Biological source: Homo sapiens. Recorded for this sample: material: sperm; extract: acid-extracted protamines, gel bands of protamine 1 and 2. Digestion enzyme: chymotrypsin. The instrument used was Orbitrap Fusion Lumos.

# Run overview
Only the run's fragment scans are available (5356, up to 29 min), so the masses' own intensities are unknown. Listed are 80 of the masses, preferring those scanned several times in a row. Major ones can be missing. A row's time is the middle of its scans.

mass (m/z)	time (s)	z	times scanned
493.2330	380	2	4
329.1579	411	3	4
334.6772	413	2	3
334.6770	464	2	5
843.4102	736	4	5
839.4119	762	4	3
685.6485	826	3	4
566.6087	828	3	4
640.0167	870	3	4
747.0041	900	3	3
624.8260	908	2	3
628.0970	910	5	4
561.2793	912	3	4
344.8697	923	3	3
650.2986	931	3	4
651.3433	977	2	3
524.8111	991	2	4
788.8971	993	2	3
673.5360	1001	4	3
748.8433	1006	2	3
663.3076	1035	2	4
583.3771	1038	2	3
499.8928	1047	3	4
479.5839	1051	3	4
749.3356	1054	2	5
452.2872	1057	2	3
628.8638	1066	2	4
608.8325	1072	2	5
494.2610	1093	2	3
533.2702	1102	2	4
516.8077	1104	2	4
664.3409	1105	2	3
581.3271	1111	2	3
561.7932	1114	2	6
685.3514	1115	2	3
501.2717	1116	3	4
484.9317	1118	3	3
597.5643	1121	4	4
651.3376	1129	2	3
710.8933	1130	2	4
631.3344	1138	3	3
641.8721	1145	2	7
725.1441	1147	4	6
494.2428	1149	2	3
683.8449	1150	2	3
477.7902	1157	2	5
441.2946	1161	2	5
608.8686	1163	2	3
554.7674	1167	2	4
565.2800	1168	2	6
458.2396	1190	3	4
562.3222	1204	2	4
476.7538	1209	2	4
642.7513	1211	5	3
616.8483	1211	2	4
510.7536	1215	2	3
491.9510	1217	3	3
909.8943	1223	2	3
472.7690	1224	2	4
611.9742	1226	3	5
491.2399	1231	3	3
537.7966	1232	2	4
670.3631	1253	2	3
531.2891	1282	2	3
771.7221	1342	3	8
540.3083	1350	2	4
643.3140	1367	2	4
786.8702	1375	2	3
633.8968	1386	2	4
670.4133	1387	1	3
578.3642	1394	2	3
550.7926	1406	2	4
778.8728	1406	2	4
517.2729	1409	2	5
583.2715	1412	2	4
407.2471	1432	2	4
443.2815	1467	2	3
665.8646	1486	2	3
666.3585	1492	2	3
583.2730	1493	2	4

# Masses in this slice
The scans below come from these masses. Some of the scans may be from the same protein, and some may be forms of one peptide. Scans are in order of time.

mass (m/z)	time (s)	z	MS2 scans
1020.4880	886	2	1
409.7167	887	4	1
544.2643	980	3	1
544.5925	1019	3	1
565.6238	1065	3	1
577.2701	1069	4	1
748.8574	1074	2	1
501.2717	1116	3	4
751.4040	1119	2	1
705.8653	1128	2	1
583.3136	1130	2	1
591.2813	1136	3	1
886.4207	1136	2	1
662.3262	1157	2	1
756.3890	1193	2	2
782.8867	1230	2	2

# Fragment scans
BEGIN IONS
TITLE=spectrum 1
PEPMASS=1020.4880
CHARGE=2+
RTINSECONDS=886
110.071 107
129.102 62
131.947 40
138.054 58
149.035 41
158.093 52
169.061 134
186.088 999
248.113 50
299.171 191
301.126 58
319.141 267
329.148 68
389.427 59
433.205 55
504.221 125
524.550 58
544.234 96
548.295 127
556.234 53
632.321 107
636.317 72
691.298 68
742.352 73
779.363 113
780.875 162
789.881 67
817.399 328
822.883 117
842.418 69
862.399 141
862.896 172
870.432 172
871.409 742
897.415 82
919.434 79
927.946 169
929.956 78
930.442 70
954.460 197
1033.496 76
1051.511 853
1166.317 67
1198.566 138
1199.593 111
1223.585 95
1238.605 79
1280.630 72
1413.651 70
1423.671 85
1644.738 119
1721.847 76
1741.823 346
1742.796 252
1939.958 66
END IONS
Peak assignments: 319.141 [y2 +HY]; 504.221 [y4 +GQ]; 632.321 [y5 +K]; 817.399 [y7 +GQ]; 954.460 [y8 +H]; 1051.511 [y9 +P]; 1198.566 [y10 +F]; 1413.651 [y12 +SQ]; 779.363 [y14++ +GS]; 1644.738 [y15 +S]; 822.883 [y15++]; 1741.823 [y16 +P]; 871.409 [y16++]; 927.946 [y17++ +L]; 186.088 [b2 +GQ]; 299.171 [b3 +L]; 1223.585 [b12]; 1721.847 [b17]; 929.956 [b18++ +H]; 742.352 [y13-NH3++]; 862.399 [y16-H2O++]; 862.896 [y16-NH3++]; 919.434 [y17-NH3++]; 169.061 [b2-NH3]; 158.093 [a2]; 329.148 [int PSGS]; 544.234 [int PSGSSQ]; 548.295 [int PHGQK]; 110.071 [immonium H]
Plausible peptides:
#1 GQLPSGSSQFPHGQKGQHY	secure, 99%
Source protein: Semenogelin-2 (SEMG2, Q02383)

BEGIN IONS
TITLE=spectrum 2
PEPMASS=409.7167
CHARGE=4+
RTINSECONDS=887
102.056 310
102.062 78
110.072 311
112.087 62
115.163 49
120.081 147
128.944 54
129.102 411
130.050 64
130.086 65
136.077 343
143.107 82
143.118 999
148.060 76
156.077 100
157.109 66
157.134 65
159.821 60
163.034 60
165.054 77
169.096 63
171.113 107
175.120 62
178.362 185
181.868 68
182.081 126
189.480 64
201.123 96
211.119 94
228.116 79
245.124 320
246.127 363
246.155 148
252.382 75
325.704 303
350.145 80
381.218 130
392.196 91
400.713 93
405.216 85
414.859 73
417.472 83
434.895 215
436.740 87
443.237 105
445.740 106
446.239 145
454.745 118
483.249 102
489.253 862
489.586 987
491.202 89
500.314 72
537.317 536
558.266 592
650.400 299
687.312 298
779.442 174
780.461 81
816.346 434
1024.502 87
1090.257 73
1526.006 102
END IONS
Peak assignments: 182.081 [y1 +Y]; 537.317 [y4 +KRA]; 650.400 [y5 +I]; 325.704 [y5++]; 779.442 [y6 +E]; 454.745 [y7++ +E]; 489.253 [y13+++]; 171.113 [b2 +GL]; 392.196 [y3-NH3]; 445.740 [y7-H2O++]; 446.239 [y7-NH3++]; 143.118 [a2]; 405.216 [p-H2O++++]; 102.056 [immonium E]; 112.087 [immonium R-NH3]; 136.077 [immonium Y]; 489.586 [y13+++ iso1]
Plausible peptides:
#1 GLARGASDEEIKRAY	probable, 90%
Source protein: DnaJ homolog subfamily B member 1 (DNAJB1, P25685)

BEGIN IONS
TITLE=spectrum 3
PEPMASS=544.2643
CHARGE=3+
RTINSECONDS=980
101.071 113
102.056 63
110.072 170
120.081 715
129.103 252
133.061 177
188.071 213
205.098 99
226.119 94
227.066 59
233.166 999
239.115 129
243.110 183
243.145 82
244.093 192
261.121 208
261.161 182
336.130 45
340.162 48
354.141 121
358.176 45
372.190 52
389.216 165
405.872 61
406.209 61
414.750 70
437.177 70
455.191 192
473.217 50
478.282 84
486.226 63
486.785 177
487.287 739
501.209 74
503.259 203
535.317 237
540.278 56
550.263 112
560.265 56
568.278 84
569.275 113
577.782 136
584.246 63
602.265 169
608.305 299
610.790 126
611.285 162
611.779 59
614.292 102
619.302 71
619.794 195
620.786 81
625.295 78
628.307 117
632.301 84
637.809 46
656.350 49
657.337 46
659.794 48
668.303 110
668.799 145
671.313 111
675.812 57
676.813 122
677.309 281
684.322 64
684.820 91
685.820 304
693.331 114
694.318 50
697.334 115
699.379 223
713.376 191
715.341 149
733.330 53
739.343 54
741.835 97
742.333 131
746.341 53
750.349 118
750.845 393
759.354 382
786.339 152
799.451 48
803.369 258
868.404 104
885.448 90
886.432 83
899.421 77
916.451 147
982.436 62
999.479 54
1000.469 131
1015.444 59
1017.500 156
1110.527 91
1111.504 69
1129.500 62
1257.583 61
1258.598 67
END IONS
Peak assignments: 133.061 [y1 +N]; 261.121 [y2 +Q]; 389.216 [y3 +K]; 503.259 [y4 +N]; 632.301 [y5 +E]; 746.341 [y6 +N]; 803.369 [y7 +G]; 916.451 [y8 +L]; 1017.500 [y9 +T]; 577.782 [y10++ +H]; 628.307 [y11++ +T]; 685.820 [y12++ +D]; 759.354 [y13++ +F]; 261.161 [b2 +LF]; 614.292 [b5 +DTH]; 715.341 [b6 +T]; 358.176 [b6++]; 885.448 [b8 +LG]; 243.110 [y2-H2O]; 244.093 [y2-NH3]; 372.190 [y3-NH3]; 486.226 [y4-NH3]; 786.339 [y7-NH3]; 899.421 [y8-NH3]; 1000.469 [y9-NH3]; 569.275 [y10-NH3++]; 619.302 [y11-H2O++]; 619.794 [y11-NH3++]; 676.813 [y12-H2O++]; 677.309 [y12-NH3++]; 750.349 [y13-H2O++]; 750.845 [y13-NH3++]; 697.334 [b6-H2O]; 1110.527 [b10-H2O]; 1111.504 [b10-NH3]; 233.166 [a2]; 239.115 [int TH]; 243.145 [int NK]; 336.130 [int DTH-H2O]; 340.162 [int THT]; 354.141 [int DTH]; 455.191 [int DTHT]; 501.209 [int FDTH]; 101.071 [immonium Q]; 102.056 [immonium E]; 110.072 [immonium H]; 120.081 [immonium F]
Plausible peptides:
#1 LFDTHTLGNENKQN	secure, 99%
Source protein: Ferritin, mitochondrial (FTMT, Q8N4E7)

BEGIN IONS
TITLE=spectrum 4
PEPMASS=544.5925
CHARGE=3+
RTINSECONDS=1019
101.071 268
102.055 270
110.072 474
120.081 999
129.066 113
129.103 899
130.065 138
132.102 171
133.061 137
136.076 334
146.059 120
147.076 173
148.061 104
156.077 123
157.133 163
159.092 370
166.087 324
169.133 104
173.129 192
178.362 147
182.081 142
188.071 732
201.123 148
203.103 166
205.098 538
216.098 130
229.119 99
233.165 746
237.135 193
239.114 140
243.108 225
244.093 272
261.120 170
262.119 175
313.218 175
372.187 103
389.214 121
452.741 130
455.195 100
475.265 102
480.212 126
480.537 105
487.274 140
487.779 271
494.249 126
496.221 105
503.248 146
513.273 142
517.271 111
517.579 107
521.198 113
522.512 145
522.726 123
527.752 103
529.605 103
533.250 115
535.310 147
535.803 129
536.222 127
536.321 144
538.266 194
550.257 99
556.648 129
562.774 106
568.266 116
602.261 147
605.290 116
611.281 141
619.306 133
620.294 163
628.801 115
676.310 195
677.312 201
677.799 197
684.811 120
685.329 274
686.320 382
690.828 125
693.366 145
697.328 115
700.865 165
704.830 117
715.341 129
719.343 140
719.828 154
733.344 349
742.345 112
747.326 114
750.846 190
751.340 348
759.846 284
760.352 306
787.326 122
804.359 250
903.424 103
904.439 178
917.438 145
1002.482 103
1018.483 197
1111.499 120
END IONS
Against scan 3, the neutral mass is about 0.98 Da heavier. Shared peaks include scan 3's b6, y1, y2 and y3. Moved by the same mass, divided by the ion's charge: that scan's y6 to 747.326, y7 to 804.359, y8 to 917.438, y9 to 1018.483, y11++ to 628.801.
Peak assignments: 133.061 [y1 +N]; 261.120 [y2 +Q]; 389.214 [y3 +K]; 747.326 [y6 +N[Deamidated]EN]; 804.359 [y7 +G]; 917.438 [y8 +L]; 1018.483 [y9 +T]; 628.801 [y11++ +TH]; 759.846 [y13++ +FD]; 715.341 [b6]; 243.108 [y2-H2O]; 244.093 [y2-NH3]; 372.187 [y3-NH3]; 787.326 [y7-NH3]; 677.799 [y12-NH3++]; 750.846 [y13-H2O++]; 751.340 [y13-NH3++]; 697.328 [b6-H2O]; 1111.499 [b10-H2O]; 233.165 [a2]; 101.071 [immonium Q]; 102.055 [immonium E]; 110.072 [immonium H]; 120.081 [immonium F]; 760.352 [y13++ iso1]
Plausible peptides:
#1 LFDTHTLGN[Deamidated]ENKQN	uncertain, 60%
#2 LFDTHTLGNEN[Deamidated]KQN	uncertain, 40%
Source protein: Ferritin, mitochondrial (FTMT, Q8N4E7)

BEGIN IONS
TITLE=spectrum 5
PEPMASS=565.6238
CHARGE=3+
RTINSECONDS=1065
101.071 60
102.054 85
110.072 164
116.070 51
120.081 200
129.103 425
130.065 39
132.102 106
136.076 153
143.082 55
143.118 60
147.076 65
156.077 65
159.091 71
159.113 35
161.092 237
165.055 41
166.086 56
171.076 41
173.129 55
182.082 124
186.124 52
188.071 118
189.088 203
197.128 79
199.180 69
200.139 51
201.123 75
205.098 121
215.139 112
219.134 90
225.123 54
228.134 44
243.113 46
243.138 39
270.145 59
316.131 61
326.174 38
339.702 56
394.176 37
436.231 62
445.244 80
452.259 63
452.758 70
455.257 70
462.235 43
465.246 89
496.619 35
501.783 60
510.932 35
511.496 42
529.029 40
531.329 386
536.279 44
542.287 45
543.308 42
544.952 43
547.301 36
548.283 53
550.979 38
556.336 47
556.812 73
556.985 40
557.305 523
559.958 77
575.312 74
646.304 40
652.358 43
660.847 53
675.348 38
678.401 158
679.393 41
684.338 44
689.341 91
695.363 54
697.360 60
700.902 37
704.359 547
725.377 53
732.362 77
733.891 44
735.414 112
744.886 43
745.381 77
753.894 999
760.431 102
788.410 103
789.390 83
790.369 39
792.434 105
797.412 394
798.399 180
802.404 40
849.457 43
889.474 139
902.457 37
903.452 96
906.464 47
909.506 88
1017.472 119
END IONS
Peak assignments: 132.102 [y1 +L]; 219.134 [y2 +S]; 531.329 [y5 +GRV]; 678.401 [y6 +F]; 339.702 [y6++]; 735.414 [y7 +G]; 792.434 [y8 +G]; 849.457 [y9 +G]; 906.464 [y10 +G]; 660.847 [y15++]; 704.359 [y16++ +S]; 753.894 [y17++ +V]; 797.412 [y18++ +S]; 189.088 [b2 +TS]; 675.348 [b7]; 732.362 [b8 +G]; 789.390 [b9 +G]; 1017.472 [b13]; 689.341 [b16++ +FGR]; 201.123 [y2-H2O]; 695.363 [y16-H2O++]; 744.886 [y17-H2O++]; 745.381 [y17-NH3++]; 788.410 [y18-H2O++]; 171.076 [b2-H2O]; 270.145 [b3-H2O]; 161.092 [a2]; 559.958 [p-NH3+++]; 205.098 [int GF]; 120.081 [immonium F]
Plausible peptides:
#1 TSVSRSGGGGGGGFGRVSL	secure, 99%
Source protein: Keratin, type II cytoskeletal 5 (KRT5, P13647) (or a close relative), a common contaminant

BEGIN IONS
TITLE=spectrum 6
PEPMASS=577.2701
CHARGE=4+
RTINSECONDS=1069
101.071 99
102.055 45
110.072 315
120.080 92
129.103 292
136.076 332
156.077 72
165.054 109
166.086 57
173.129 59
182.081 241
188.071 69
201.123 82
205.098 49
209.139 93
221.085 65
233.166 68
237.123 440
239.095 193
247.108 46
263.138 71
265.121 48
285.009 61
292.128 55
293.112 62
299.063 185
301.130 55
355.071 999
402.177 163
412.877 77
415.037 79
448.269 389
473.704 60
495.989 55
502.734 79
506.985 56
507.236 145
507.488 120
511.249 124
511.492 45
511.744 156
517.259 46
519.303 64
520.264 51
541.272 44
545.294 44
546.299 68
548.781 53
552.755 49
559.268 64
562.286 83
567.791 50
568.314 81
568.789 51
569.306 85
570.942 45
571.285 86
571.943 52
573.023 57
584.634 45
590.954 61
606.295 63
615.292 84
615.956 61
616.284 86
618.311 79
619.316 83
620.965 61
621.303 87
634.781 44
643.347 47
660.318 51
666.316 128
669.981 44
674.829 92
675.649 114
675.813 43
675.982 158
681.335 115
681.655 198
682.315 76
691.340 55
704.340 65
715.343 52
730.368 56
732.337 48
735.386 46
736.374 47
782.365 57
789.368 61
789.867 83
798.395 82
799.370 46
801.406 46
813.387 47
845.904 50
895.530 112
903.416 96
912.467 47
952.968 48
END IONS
Peak assignments: 182.081 [y1 +Y]; 548.781 [y8++]; 606.295 [y9++ +D]; 674.829 [y10++ +H]; 732.337 [y11++ +D]; 789.368 [y12++ +N]; 845.904 [y13++ +I]; 903.416 [y14++ +D]; 265.121 [b2 +TY]; 402.177 [b3 +H]; 666.316 [b16+++]; 292.128 [y2-H2O]; 293.112 [y2-NH3]; 247.108 [b2-H2O]; 237.123 [a2]; 573.023 [p-NH3++++]; 559.268 [int DWTR]; 101.071 [immonium Q]; 110.072 [immonium H]; 136.076 [immonium Y]; 789.867 [y12++ iso1]
Plausible peptides:
#1 TYHVDINDHDWTRKSQQY	secure, 99%
Source protein: Semenogelin-2 (SEMG2, Q02383)

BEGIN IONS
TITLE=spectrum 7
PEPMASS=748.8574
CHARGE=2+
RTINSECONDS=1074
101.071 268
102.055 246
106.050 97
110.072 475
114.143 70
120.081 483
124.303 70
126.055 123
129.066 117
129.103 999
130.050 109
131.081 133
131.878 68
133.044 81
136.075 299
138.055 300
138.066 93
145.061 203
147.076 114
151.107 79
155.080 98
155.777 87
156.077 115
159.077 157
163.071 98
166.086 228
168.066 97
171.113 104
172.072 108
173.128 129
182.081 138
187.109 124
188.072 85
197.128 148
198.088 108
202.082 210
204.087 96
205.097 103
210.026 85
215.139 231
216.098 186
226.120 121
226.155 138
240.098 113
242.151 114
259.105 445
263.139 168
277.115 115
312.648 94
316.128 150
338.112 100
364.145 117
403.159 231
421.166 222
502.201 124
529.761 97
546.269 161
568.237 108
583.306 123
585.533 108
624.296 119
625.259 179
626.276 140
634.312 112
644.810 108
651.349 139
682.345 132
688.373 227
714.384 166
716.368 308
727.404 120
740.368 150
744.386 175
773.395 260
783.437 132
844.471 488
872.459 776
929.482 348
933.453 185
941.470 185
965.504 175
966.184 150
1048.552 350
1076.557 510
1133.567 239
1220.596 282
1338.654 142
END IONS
Peak assignments: 106.050 [y1 +S]; 163.071 [y2 +G]; 277.115 [y4 +GG]; 364.145 [y5 +S]; 421.166 [y6 +G]; 568.237 [y7 +F]; 625.259 [y8 +G]; 1338.654 [y16]; 159.077 [b2 +SA]; 546.269 [b6]; 716.368 [b8 +GL]; 773.395 [b9 +G]; 872.459 [b10 +V]; 929.482 [b11 +G]; 1076.557 [b12 +F]; 1133.567 [b13 +G]; 1220.596 [b14 +S]; 145.061 [y2-H2O]; 202.082 [y3-H2O]; 259.105 [y4-H2O]; 403.159 [y6-H2O]; 933.453 [y12-H2O]; 131.081 [a2]; 688.373 [a8]; 844.471 [a10]; 1048.552 [a12]; 172.072 [int GGG]; 120.081 [immonium F]
Plausible peptides:
#1 SASSGRGLGVGFGSGGGS	secure, 99%
Source protein: Keratin, type II cytoskeletal 5 (KRT5, P13647) (or a close relative), a common contaminant

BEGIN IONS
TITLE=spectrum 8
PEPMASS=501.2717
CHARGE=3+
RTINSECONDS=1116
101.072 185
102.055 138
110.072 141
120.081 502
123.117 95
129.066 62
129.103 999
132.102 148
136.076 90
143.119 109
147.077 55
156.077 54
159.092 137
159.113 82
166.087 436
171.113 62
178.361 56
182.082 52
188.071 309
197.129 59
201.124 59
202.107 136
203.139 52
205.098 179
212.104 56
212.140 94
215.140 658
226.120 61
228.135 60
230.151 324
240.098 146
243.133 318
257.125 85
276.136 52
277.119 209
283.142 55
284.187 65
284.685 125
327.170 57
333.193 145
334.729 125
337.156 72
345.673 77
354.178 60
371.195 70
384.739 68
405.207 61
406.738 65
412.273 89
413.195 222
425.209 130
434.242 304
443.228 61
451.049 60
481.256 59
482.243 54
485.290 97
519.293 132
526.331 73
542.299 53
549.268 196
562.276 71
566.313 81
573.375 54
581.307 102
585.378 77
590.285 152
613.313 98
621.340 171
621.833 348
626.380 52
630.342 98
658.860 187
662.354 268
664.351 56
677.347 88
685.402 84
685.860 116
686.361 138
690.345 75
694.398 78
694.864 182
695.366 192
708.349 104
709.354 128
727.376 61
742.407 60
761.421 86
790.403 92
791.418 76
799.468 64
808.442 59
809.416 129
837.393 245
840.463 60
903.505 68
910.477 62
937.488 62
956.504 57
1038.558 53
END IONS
Peak assignments: 205.098 [y1 +W]; 333.193 [y2 +K]; 434.242 [y3 +T]; 549.268 [y4 +D]; 662.354 [y5 +L]; 761.421 [y6 +V]; 566.313 [y9++ +QNK]; 630.342 [y10++ +Q]; 694.864 [y11++ +E]; 243.133 [b2 +LE]; 371.195 [b3 +Q]; 840.463 [b7]; 621.340 [y10-H2O++]; 621.833 [y10-NH3++]; 685.860 [y11-H2O++]; 215.140 [a2]; 101.072 [immonium Q]; 102.055 [immonium E]; 159.092 [immonium W]; 686.361 [y11-H2O++ iso1]; 695.366 [y11++ iso1]
Plausible peptides:
#1 LEQQNKVLDTKW	secure, 99%
Source protein: Keratin, type II cytoskeletal 5 (KRT5, P13647) (or a close relative), a common contaminant

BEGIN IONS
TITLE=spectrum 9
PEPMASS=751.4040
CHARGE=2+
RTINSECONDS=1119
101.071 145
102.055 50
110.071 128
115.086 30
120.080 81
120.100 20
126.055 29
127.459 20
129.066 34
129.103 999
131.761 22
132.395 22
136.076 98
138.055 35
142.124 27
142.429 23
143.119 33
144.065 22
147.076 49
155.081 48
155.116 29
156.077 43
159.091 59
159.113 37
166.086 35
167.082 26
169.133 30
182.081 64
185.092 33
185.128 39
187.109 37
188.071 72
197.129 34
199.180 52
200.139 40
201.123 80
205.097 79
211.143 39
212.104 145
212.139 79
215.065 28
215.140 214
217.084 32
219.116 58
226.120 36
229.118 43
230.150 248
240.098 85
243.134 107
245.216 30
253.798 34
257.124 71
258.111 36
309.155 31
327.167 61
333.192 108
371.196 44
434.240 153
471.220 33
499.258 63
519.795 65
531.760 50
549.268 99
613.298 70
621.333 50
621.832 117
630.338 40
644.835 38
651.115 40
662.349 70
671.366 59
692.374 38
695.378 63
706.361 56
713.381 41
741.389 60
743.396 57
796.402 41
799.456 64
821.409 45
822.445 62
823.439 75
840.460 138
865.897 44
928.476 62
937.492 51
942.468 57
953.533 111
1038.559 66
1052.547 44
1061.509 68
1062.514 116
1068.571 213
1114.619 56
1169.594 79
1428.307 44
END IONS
The same neutral mass as scan 8, at another charge and at about the same time. Recurring here: scan 8's b3, b7, y1, y2, y3, y4, y5 and y10++.
Peak assignments: 205.097 [y1 +W]; 333.192 [y2 +K]; 434.240 [y3 +T]; 549.268 [y4 +D]; 662.349 [y5 +L]; 630.338 [y10++]; 243.134 [b2 +LE]; 371.196 [b3 +Q]; 499.258 [b4 +Q]; 613.298 [b5 +N]; 741.389 [b6 +K]; 840.460 [b7 +V]; 953.533 [b8 +L]; 1068.571 [b9 +D]; 621.333 [y10-H2O++]; 621.832 [y10-NH3++]; 822.445 [b7-H2O]; 823.439 [b7-NH3]; 215.140 [a2]; 101.071 [immonium Q]; 102.055 [immonium E]; 159.091 [immonium W]
Plausible peptides:
#1 LEQQNKVLDTKW	secure, 99%
Source protein: Keratin, type II cytoskeletal 5 (KRT5, P13647) (or a close relative), a common contaminant

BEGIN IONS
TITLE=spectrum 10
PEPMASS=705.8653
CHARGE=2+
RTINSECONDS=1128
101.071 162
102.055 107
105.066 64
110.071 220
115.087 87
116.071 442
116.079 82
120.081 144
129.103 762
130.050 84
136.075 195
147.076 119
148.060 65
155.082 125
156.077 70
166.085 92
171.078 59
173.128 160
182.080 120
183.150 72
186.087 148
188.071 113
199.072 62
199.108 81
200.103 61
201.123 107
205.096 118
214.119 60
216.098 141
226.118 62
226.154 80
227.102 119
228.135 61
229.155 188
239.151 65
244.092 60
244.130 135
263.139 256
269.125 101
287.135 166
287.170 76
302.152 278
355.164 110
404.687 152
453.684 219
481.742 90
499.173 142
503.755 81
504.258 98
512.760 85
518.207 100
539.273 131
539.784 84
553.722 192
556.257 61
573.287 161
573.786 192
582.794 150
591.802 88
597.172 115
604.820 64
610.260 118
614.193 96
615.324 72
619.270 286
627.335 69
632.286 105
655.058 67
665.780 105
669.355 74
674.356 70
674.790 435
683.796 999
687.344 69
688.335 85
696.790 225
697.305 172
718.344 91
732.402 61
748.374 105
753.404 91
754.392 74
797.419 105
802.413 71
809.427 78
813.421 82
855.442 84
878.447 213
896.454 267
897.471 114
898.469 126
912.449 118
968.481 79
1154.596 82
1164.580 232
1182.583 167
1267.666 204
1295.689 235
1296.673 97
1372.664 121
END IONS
Peak assignments: none made
Plausible peptides: no reliable match

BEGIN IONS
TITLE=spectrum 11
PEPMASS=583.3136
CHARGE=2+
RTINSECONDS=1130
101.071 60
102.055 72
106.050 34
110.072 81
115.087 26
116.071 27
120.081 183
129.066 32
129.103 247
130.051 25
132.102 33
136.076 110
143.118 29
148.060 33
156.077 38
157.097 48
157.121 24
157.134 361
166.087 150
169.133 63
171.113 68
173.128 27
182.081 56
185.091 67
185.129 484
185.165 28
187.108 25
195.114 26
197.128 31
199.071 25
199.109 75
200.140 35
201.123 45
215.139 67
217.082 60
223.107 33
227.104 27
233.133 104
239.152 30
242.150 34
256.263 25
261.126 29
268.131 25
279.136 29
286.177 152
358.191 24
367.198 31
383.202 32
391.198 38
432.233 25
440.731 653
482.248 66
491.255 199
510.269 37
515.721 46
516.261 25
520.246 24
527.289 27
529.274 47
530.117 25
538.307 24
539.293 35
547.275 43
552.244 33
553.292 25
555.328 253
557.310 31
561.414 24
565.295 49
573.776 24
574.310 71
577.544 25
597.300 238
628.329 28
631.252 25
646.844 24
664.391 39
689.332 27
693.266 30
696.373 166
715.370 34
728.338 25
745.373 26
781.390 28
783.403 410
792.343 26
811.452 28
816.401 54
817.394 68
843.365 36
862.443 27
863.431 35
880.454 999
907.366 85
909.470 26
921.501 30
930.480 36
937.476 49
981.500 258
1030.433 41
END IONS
Peak assignments: 166.087 [y1 +F]; 510.269 [y4 +RTS]; 597.300 [y5 +S]; 696.373 [y6 +V]; 783.403 [y7 +S]; 880.454 [y8 +P]; 440.731 [y8++]; 981.500 [y9 +T]; 491.255 [y9++]; 185.129 [b2 +AI]; 286.177 [b3 +T]; 383.202 [y7-H2O++]; 862.443 [y8-H2O]; 863.431 [y8-NH3]; 482.248 [y9-H2O++]; 157.134 [a2]; 574.310 [p-H2O++]; 157.097 [int PS-CO]; 171.113 [int TP-CO]; 185.091 [int PS]; 187.108 [int SV]; 197.128 [int IT-H2O]; 199.109 [int TP]; 215.139 [int IT]; 120.081 [immonium F]
Plausible peptides:
#1 AITPSVSRTSF	secure, 99%
Source protein: Keratin, type II cytoskeletal 5 (KRT5, P13647) (or a close relative), a common contaminant

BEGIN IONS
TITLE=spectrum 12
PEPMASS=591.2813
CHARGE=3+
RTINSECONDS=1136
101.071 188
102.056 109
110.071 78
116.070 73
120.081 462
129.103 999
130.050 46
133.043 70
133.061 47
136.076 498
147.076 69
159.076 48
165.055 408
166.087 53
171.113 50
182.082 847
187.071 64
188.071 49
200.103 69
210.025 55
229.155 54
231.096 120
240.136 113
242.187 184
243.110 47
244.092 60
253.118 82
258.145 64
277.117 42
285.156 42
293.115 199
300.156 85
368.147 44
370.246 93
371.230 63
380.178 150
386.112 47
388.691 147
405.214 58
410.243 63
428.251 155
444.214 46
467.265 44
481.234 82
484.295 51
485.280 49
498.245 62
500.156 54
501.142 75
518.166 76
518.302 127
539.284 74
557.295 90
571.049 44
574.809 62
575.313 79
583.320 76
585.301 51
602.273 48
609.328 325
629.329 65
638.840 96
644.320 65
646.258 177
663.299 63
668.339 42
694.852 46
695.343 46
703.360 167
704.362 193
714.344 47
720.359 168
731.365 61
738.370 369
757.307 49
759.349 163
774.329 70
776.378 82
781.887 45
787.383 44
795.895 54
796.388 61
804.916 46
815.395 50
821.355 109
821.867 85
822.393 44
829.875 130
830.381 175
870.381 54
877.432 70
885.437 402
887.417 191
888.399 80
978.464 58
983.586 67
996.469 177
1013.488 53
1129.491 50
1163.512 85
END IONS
Peak assignments: 182.082 [y1 +Y]; 368.147 [y3 +GE]; 481.234 [y4 +L]; 609.328 [y5 +K]; 738.370 [y6 +E]; 885.437 [y7 +F]; 1013.488 [y8 +Q]; 829.875 [y13++]; 242.187 [b2 +IK]; 370.246 [b3 +Q]; 484.295 [b4 +N]; 644.320 [b5 +C[Carbamidomethyl]]; 759.349 [b6 +D]; 380.178 [b6++]; 887.417 [b7 +Q]; 444.214 [b7++]; 1163.512 [b9 +FE]; 731.365 [b12++ +KLG]; 795.895 [b13++ +E]; 293.115 [y2-H2O]; 720.359 [y6-H2O]; 996.469 [y8-NH3]; 498.245 [y8-H2O++]; 757.307 [y12-NH3++]; 821.355 [y13-NH3++]; 467.265 [b4-NH3]; 870.381 [b7-NH3]; 787.383 [b13-NH3++]; 159.076 [int GE-CO]; 171.113 [int LG]; 187.071 [int GE]; 240.136 [int EK-H2O]; 243.110 [int QN]; 244.092 [int DQ]; 258.145 [int EK]; 300.156 [int LGE]; 371.230 [int EKL]; 405.214 [int FEK]; 428.251 [int EKLG]; 518.166 [int QNC[Carbamidomethyl]D]; 518.302 [int FEKL]; 101.071 [immonium Q]; 102.056 [immonium E]; 120.081 [immonium F]; 133.043 [immonium C(cam)]; 136.076 [immonium Y]; 830.381 [y13++ iso1]
Plausible peptides:
#1 IKQNC[Carbamidomethyl]DQFEKLGEY	secure, 99%
Source protein: Albumin (ALB, P02769, Bos taurus), a common contaminant

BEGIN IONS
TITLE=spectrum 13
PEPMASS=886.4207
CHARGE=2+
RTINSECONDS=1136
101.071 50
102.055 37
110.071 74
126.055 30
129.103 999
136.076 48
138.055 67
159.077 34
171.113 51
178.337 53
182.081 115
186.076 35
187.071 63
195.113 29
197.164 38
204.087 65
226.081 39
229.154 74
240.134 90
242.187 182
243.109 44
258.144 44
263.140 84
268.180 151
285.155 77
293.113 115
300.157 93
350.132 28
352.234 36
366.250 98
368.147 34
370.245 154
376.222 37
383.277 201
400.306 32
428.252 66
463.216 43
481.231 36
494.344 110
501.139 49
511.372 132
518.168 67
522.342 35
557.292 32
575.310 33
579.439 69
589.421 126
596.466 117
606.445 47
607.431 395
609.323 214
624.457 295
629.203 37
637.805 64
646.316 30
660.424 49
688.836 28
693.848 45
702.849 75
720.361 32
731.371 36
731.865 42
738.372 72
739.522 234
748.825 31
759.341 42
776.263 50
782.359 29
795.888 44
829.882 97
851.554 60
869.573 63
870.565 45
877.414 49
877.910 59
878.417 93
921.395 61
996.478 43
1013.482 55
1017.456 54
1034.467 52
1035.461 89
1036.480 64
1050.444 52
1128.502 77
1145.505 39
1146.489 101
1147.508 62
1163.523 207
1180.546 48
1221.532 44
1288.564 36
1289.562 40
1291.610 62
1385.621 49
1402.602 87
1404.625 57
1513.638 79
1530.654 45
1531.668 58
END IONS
Same neutral mass as scan 12, at another charge and at about the same time. Shared peaks include that scan's b13++, y1, y3, y4, y5, y6, y8 and y13++.
Peak assignments: 182.081 [y1 +Y]; 368.147 [y3 +GE]; 481.231 [y4 +L]; 609.323 [y5 +K]; 738.372 [y6 +E]; 1013.482 [y8 +QF]; 1128.502 [y9 +D]; 1288.564 [y10 +C[Carbamidomethyl]]; 1402.602 [y11 +N]; 1530.654 [y12 +Q]; 829.882 [y13++ +K]; 242.187 [b2 +IK]; 370.245 [b3 +Q]; 759.341 [b6 +NC[Carbamidomethyl]D]; 1034.467 [b8 +QF]; 1163.523 [b9 +E]; 1291.610 [b10 +K]; 646.316 [b10++]; 702.849 [b11++ +L]; 731.371 [b12++ +G]; 795.888 [b13++ +E]; 293.113 [y2-H2O]; 350.132 [y3-H2O]; 463.216 [y4-H2O]; 720.361 [y6-H2O]; 996.478 [y8-NH3]; 1513.638 [y12-NH3]; 352.234 [b3-H2O]; 1017.456 [b8-NH3]; 1145.505 [b9-H2O]; 1146.489 [b9-NH3]; 637.805 [b10-NH3++]; 693.848 [b11-H2O++]; 877.414 [p-H2O++]; 877.910 [p-NH3++]; 300.157 [int LGE]; 428.252 [int EKLG]; 518.168 [int QNC[Carbamidomethyl]D]; 101.071 [immonium Q]; 102.055 [immonium E]; 136.076 [immonium Y]; 878.417 [p-NH3++ iso1]; 1289.562 [y10 iso1]; 1531.668 [y12 iso1]
Plausible peptides:
#1 IKQNC[Carbamidomethyl]DQFEKLGEY	secure, 99%
Source protein: Albumin (ALB, P02769, Bos taurus), a common contaminant

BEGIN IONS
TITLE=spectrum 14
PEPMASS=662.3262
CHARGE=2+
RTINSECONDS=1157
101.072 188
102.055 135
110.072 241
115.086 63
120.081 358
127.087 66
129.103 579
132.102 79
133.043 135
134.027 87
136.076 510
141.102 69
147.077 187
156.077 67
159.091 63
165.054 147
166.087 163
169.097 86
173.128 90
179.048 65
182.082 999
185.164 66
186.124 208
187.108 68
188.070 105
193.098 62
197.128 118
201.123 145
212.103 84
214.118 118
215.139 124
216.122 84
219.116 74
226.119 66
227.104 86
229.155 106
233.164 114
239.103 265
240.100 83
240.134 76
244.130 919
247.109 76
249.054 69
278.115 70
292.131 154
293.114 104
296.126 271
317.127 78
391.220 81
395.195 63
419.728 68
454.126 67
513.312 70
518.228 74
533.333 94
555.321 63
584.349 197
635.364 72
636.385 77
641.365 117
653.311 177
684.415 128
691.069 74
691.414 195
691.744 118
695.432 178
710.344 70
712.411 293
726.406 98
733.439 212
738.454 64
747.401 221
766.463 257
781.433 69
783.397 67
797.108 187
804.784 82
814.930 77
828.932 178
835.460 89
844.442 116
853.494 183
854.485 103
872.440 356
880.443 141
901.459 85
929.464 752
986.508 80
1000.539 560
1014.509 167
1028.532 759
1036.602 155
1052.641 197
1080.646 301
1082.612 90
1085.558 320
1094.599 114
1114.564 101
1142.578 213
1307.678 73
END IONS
Peak assignments: 182.082 [y1 +Y]; 239.103 [y2 +G]; 296.126 [y3 +G]; 395.195 [y4 +V]; 513.312 [b5]; 584.349 [b6 +A]; 641.365 [b7 +G]; 712.411 [b8 +A]; 872.440 [b9 +C[Carbamidomethyl]]; 929.464 [b10 +G]; 1028.532 [b11 +V]; 1085.558 [b12 +G]; 1142.578 [b13 +G]; 278.115 [y3-H2O]; 684.415 [a8]; 844.442 [a9]; 1000.539 [a11]; 214.118 [int GVG]; 317.127 [int C[Carbamidomethyl]GV]; 133.043 [immonium C(cam)]; 136.076 [immonium Y]
Plausible peptides:
#1 GRVSLAGAC[Carbamidomethyl]GVGGY	secure, 99%
Source protein: Keratin, type II cytoskeletal 5 (KRT5, P13647) (or a close relative), a common contaminant

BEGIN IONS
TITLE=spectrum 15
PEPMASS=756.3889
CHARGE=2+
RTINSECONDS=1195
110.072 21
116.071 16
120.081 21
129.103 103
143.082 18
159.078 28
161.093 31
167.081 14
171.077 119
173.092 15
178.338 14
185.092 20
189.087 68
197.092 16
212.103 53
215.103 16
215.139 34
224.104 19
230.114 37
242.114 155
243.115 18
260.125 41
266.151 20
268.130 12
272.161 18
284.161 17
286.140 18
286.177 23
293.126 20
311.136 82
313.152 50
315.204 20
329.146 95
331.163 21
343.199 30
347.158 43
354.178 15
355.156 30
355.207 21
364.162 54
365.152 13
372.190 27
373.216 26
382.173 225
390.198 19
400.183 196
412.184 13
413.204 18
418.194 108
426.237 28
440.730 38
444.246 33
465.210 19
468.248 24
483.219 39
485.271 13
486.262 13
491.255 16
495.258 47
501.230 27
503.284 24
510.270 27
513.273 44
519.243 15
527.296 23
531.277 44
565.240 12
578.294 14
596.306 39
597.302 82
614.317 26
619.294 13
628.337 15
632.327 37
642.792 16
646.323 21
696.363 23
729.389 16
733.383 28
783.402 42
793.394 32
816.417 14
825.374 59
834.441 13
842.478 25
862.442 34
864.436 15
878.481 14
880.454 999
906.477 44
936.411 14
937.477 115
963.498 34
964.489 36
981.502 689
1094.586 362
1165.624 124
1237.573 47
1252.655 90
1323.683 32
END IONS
Against scan 11, the neutral mass is about 346.15 Da heavier. Shared peaks include that scan's y4, y5, y6, y7, y8, y8++, y9 and y9++. Shifted by that mass: that scan's b2 to 531.277 (b6 here), b3 to 632.327 (b7 here).
Peak assignments: 510.270 [y4]; 597.302 [y5 +S]; 696.363 [y6 +V]; 783.402 [y7 +S]; 880.454 [y8 +P]; 440.730 [y8++]; 981.502 [y9 +T]; 491.255 [y9++]; 1094.586 [y10 +I]; 1165.624 [y11 +A]; 1252.655 [y12 +S]; 1323.683 [y13 +A]; 189.087 [b2 +ST]; 260.125 [b3 +A]; 347.158 [b4 +S]; 418.194 [b5 +A]; 531.277 [b6 +I]; 632.327 [b7 +T]; 816.417 [b9 +PS]; 862.442 [y8-H2O]; 963.498 [y9-H2O]; 171.077 [b2-H2O]; 242.114 [b3-H2O]; 329.146 [b4-H2O]; 400.183 [b5-H2O]; 513.273 [b6-H2O]; 614.317 [b7-H2O]; 161.093 [a2]; 390.198 [a5]; 503.284 [a6]; 159.078 [int AS]; 167.081 [int PS-H2O]; 173.092 [int TA]; 185.092 [int PS]; 212.103 [int ASA-H2O]; 215.139 [int IT]; 230.114 [int ASA]; 266.151 [int PSV-H2O]; 268.130 [int TPS-H2O]; 272.161 [int SAI]; 284.161 [int PSV]; 286.140 [int TPS]; 286.177 [int AIT]; 331.163 [int TASA]; 343.199 [int ASAI]; 527.296 [int PSVSR]; 120.081 [immonium F]
Plausible peptides:
#1 STASAITPSVSRTSF	secure, 99%
Source protein: Keratin, type II cytoskeletal 5 (KRT5, P13647) (or a close relative), a common contaminant

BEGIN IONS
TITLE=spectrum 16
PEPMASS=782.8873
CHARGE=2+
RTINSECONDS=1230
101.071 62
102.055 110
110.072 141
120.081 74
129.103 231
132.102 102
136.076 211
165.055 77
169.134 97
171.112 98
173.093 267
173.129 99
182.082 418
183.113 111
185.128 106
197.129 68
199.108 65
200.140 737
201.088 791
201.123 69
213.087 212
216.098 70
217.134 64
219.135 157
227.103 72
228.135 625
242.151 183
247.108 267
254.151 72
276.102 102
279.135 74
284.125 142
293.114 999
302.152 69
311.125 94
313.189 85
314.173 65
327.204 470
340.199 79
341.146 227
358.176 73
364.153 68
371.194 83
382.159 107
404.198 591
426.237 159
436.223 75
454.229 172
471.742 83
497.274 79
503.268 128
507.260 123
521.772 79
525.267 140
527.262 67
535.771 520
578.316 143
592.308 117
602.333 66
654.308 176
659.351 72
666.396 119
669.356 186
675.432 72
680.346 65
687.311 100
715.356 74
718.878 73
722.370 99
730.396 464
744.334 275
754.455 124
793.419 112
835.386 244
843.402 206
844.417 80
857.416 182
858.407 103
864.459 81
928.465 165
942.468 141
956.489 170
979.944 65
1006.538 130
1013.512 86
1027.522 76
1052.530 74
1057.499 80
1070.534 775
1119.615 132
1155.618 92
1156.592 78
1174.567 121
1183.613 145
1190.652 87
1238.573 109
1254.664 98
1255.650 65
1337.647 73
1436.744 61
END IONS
Peak assignments: 182.082 [y1 +Y]; 311.125 [y2 +E]; 382.159 [y3 +A]; 835.386 [y8]; 1238.573 [y12]; 1337.647 [y13 +V]; 228.135 [b2 +NL]; 327.204 [b3 +V]; 602.333 [b5 +KM[Oxidation]]; 659.351 [b6 +G]; 730.396 [b7 +A]; 942.468 [b9 +PD]; 471.742 [b9++]; 1013.512 [b10 +A]; 507.260 [b10++]; 1070.534 [b11 +G]; 535.771 [b11++]; 1183.613 [b12 +L]; 592.308 [b12++]; 1254.664 [b13 +A]; 293.114 [y2-H2O]; 364.153 [y3-H2O]; 666.396 [b7-CH4SO]; 1006.538 [b11-CH4SO]; 1052.530 [b11-H2O]; 527.262 [b11-NH3++]; 1119.615 [b12-CH4SO]; 1190.652 [b13-CH4SO]; 200.140 [a2]; 1155.618 [a12]; 171.112 [int GL]; 173.093 [int AE-CO]; 185.128 [int LA]; 201.088 [int AE]; 213.087 [int PD]; 242.151 [int AGL]; 276.102 [int M[Oxidation]GA]; 284.125 [int APD]; 313.189 [int AGLA]; 314.173 [int LAE]; 341.146 [int GAPD]; 371.194 [int GLAE]; 404.198 [int KM[Oxidation]GA]; 454.229 [int PDAGL]; 525.267 [int PDAGLA]; 102.055 [immonium E]; 136.076 [immonium Y]
Plausible peptides:
#1 NLVKM[Oxidation]GAPDAGLAEY	secure, 99%
Source protein: Ferritin, mitochondrial (FTMT, Q8N4E7)

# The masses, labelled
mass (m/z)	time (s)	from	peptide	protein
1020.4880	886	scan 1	GQLPSGSSQFPHGQKGQHY	SEMG2
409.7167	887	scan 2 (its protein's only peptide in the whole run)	GLARGASDEEIKRAY	DNAJB1 (rests on one peptide)
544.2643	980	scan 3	LFDTHTLGNENKQN	FTMT
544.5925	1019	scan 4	LFDTHTLGN[Deamidated]ENKQN (site uncertain)	FTMT
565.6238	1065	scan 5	TSVSRSGGGGGGGFGRVSL	KRT5 (or a close relative), a contaminant
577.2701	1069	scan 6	TYHVDINDHDWTRKSQQY	SEMG2
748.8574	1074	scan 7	SASSGRGLGVGFGSGGGS	KRT5 (or a close relative), a contaminant
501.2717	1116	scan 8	LEQQNKVLDTKW	KRT5 (or a close relative), a contaminant
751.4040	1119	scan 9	LEQQNKVLDTKW	KRT5 (or a close relative), a contaminant
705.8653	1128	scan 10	unassigned	-
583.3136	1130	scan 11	AITPSVSRTSF	KRT5 (or a close relative), a contaminant
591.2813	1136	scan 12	IKQNC[Carbamidomethyl]DQFEKLGEY	ALB of Bos taurus, a contaminant
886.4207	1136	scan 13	IKQNC[Carbamidomethyl]DQFEKLGEY	ALB of Bos taurus, a contaminant
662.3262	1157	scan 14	GRVSLAGAC[Carbamidomethyl]GVGGY	KRT5 (or a close relative), a contaminant
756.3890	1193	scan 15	STASAITPSVSRTSF	KRT5 (or a close relative), a contaminant
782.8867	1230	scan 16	NLVKM[Oxidation]GAPDAGLAEY	FTMT

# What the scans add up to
- Scans 1 and 6: 2 peptides of Semenogelin-2 (SEMG2, Q02383). These scans cover residues 30-48 and 68-85 of its 582 residues.
- Scans 3, 4 and 16: 2 peptides of Ferritin, mitochondrial (FTMT, Q8N4E7). These scans cover residues 214-242 of its 242 residues.
- Scans 5, 7, 8, 9, 11, 14 and 15: 6 peptides of Keratin, type II cytoskeletal 5 (KRT5, P13647), a common contaminant. These scans cover residues 18-60, 189-200 and 554-571 of its 590 residues. 1 of the peptides could also come from a close relative.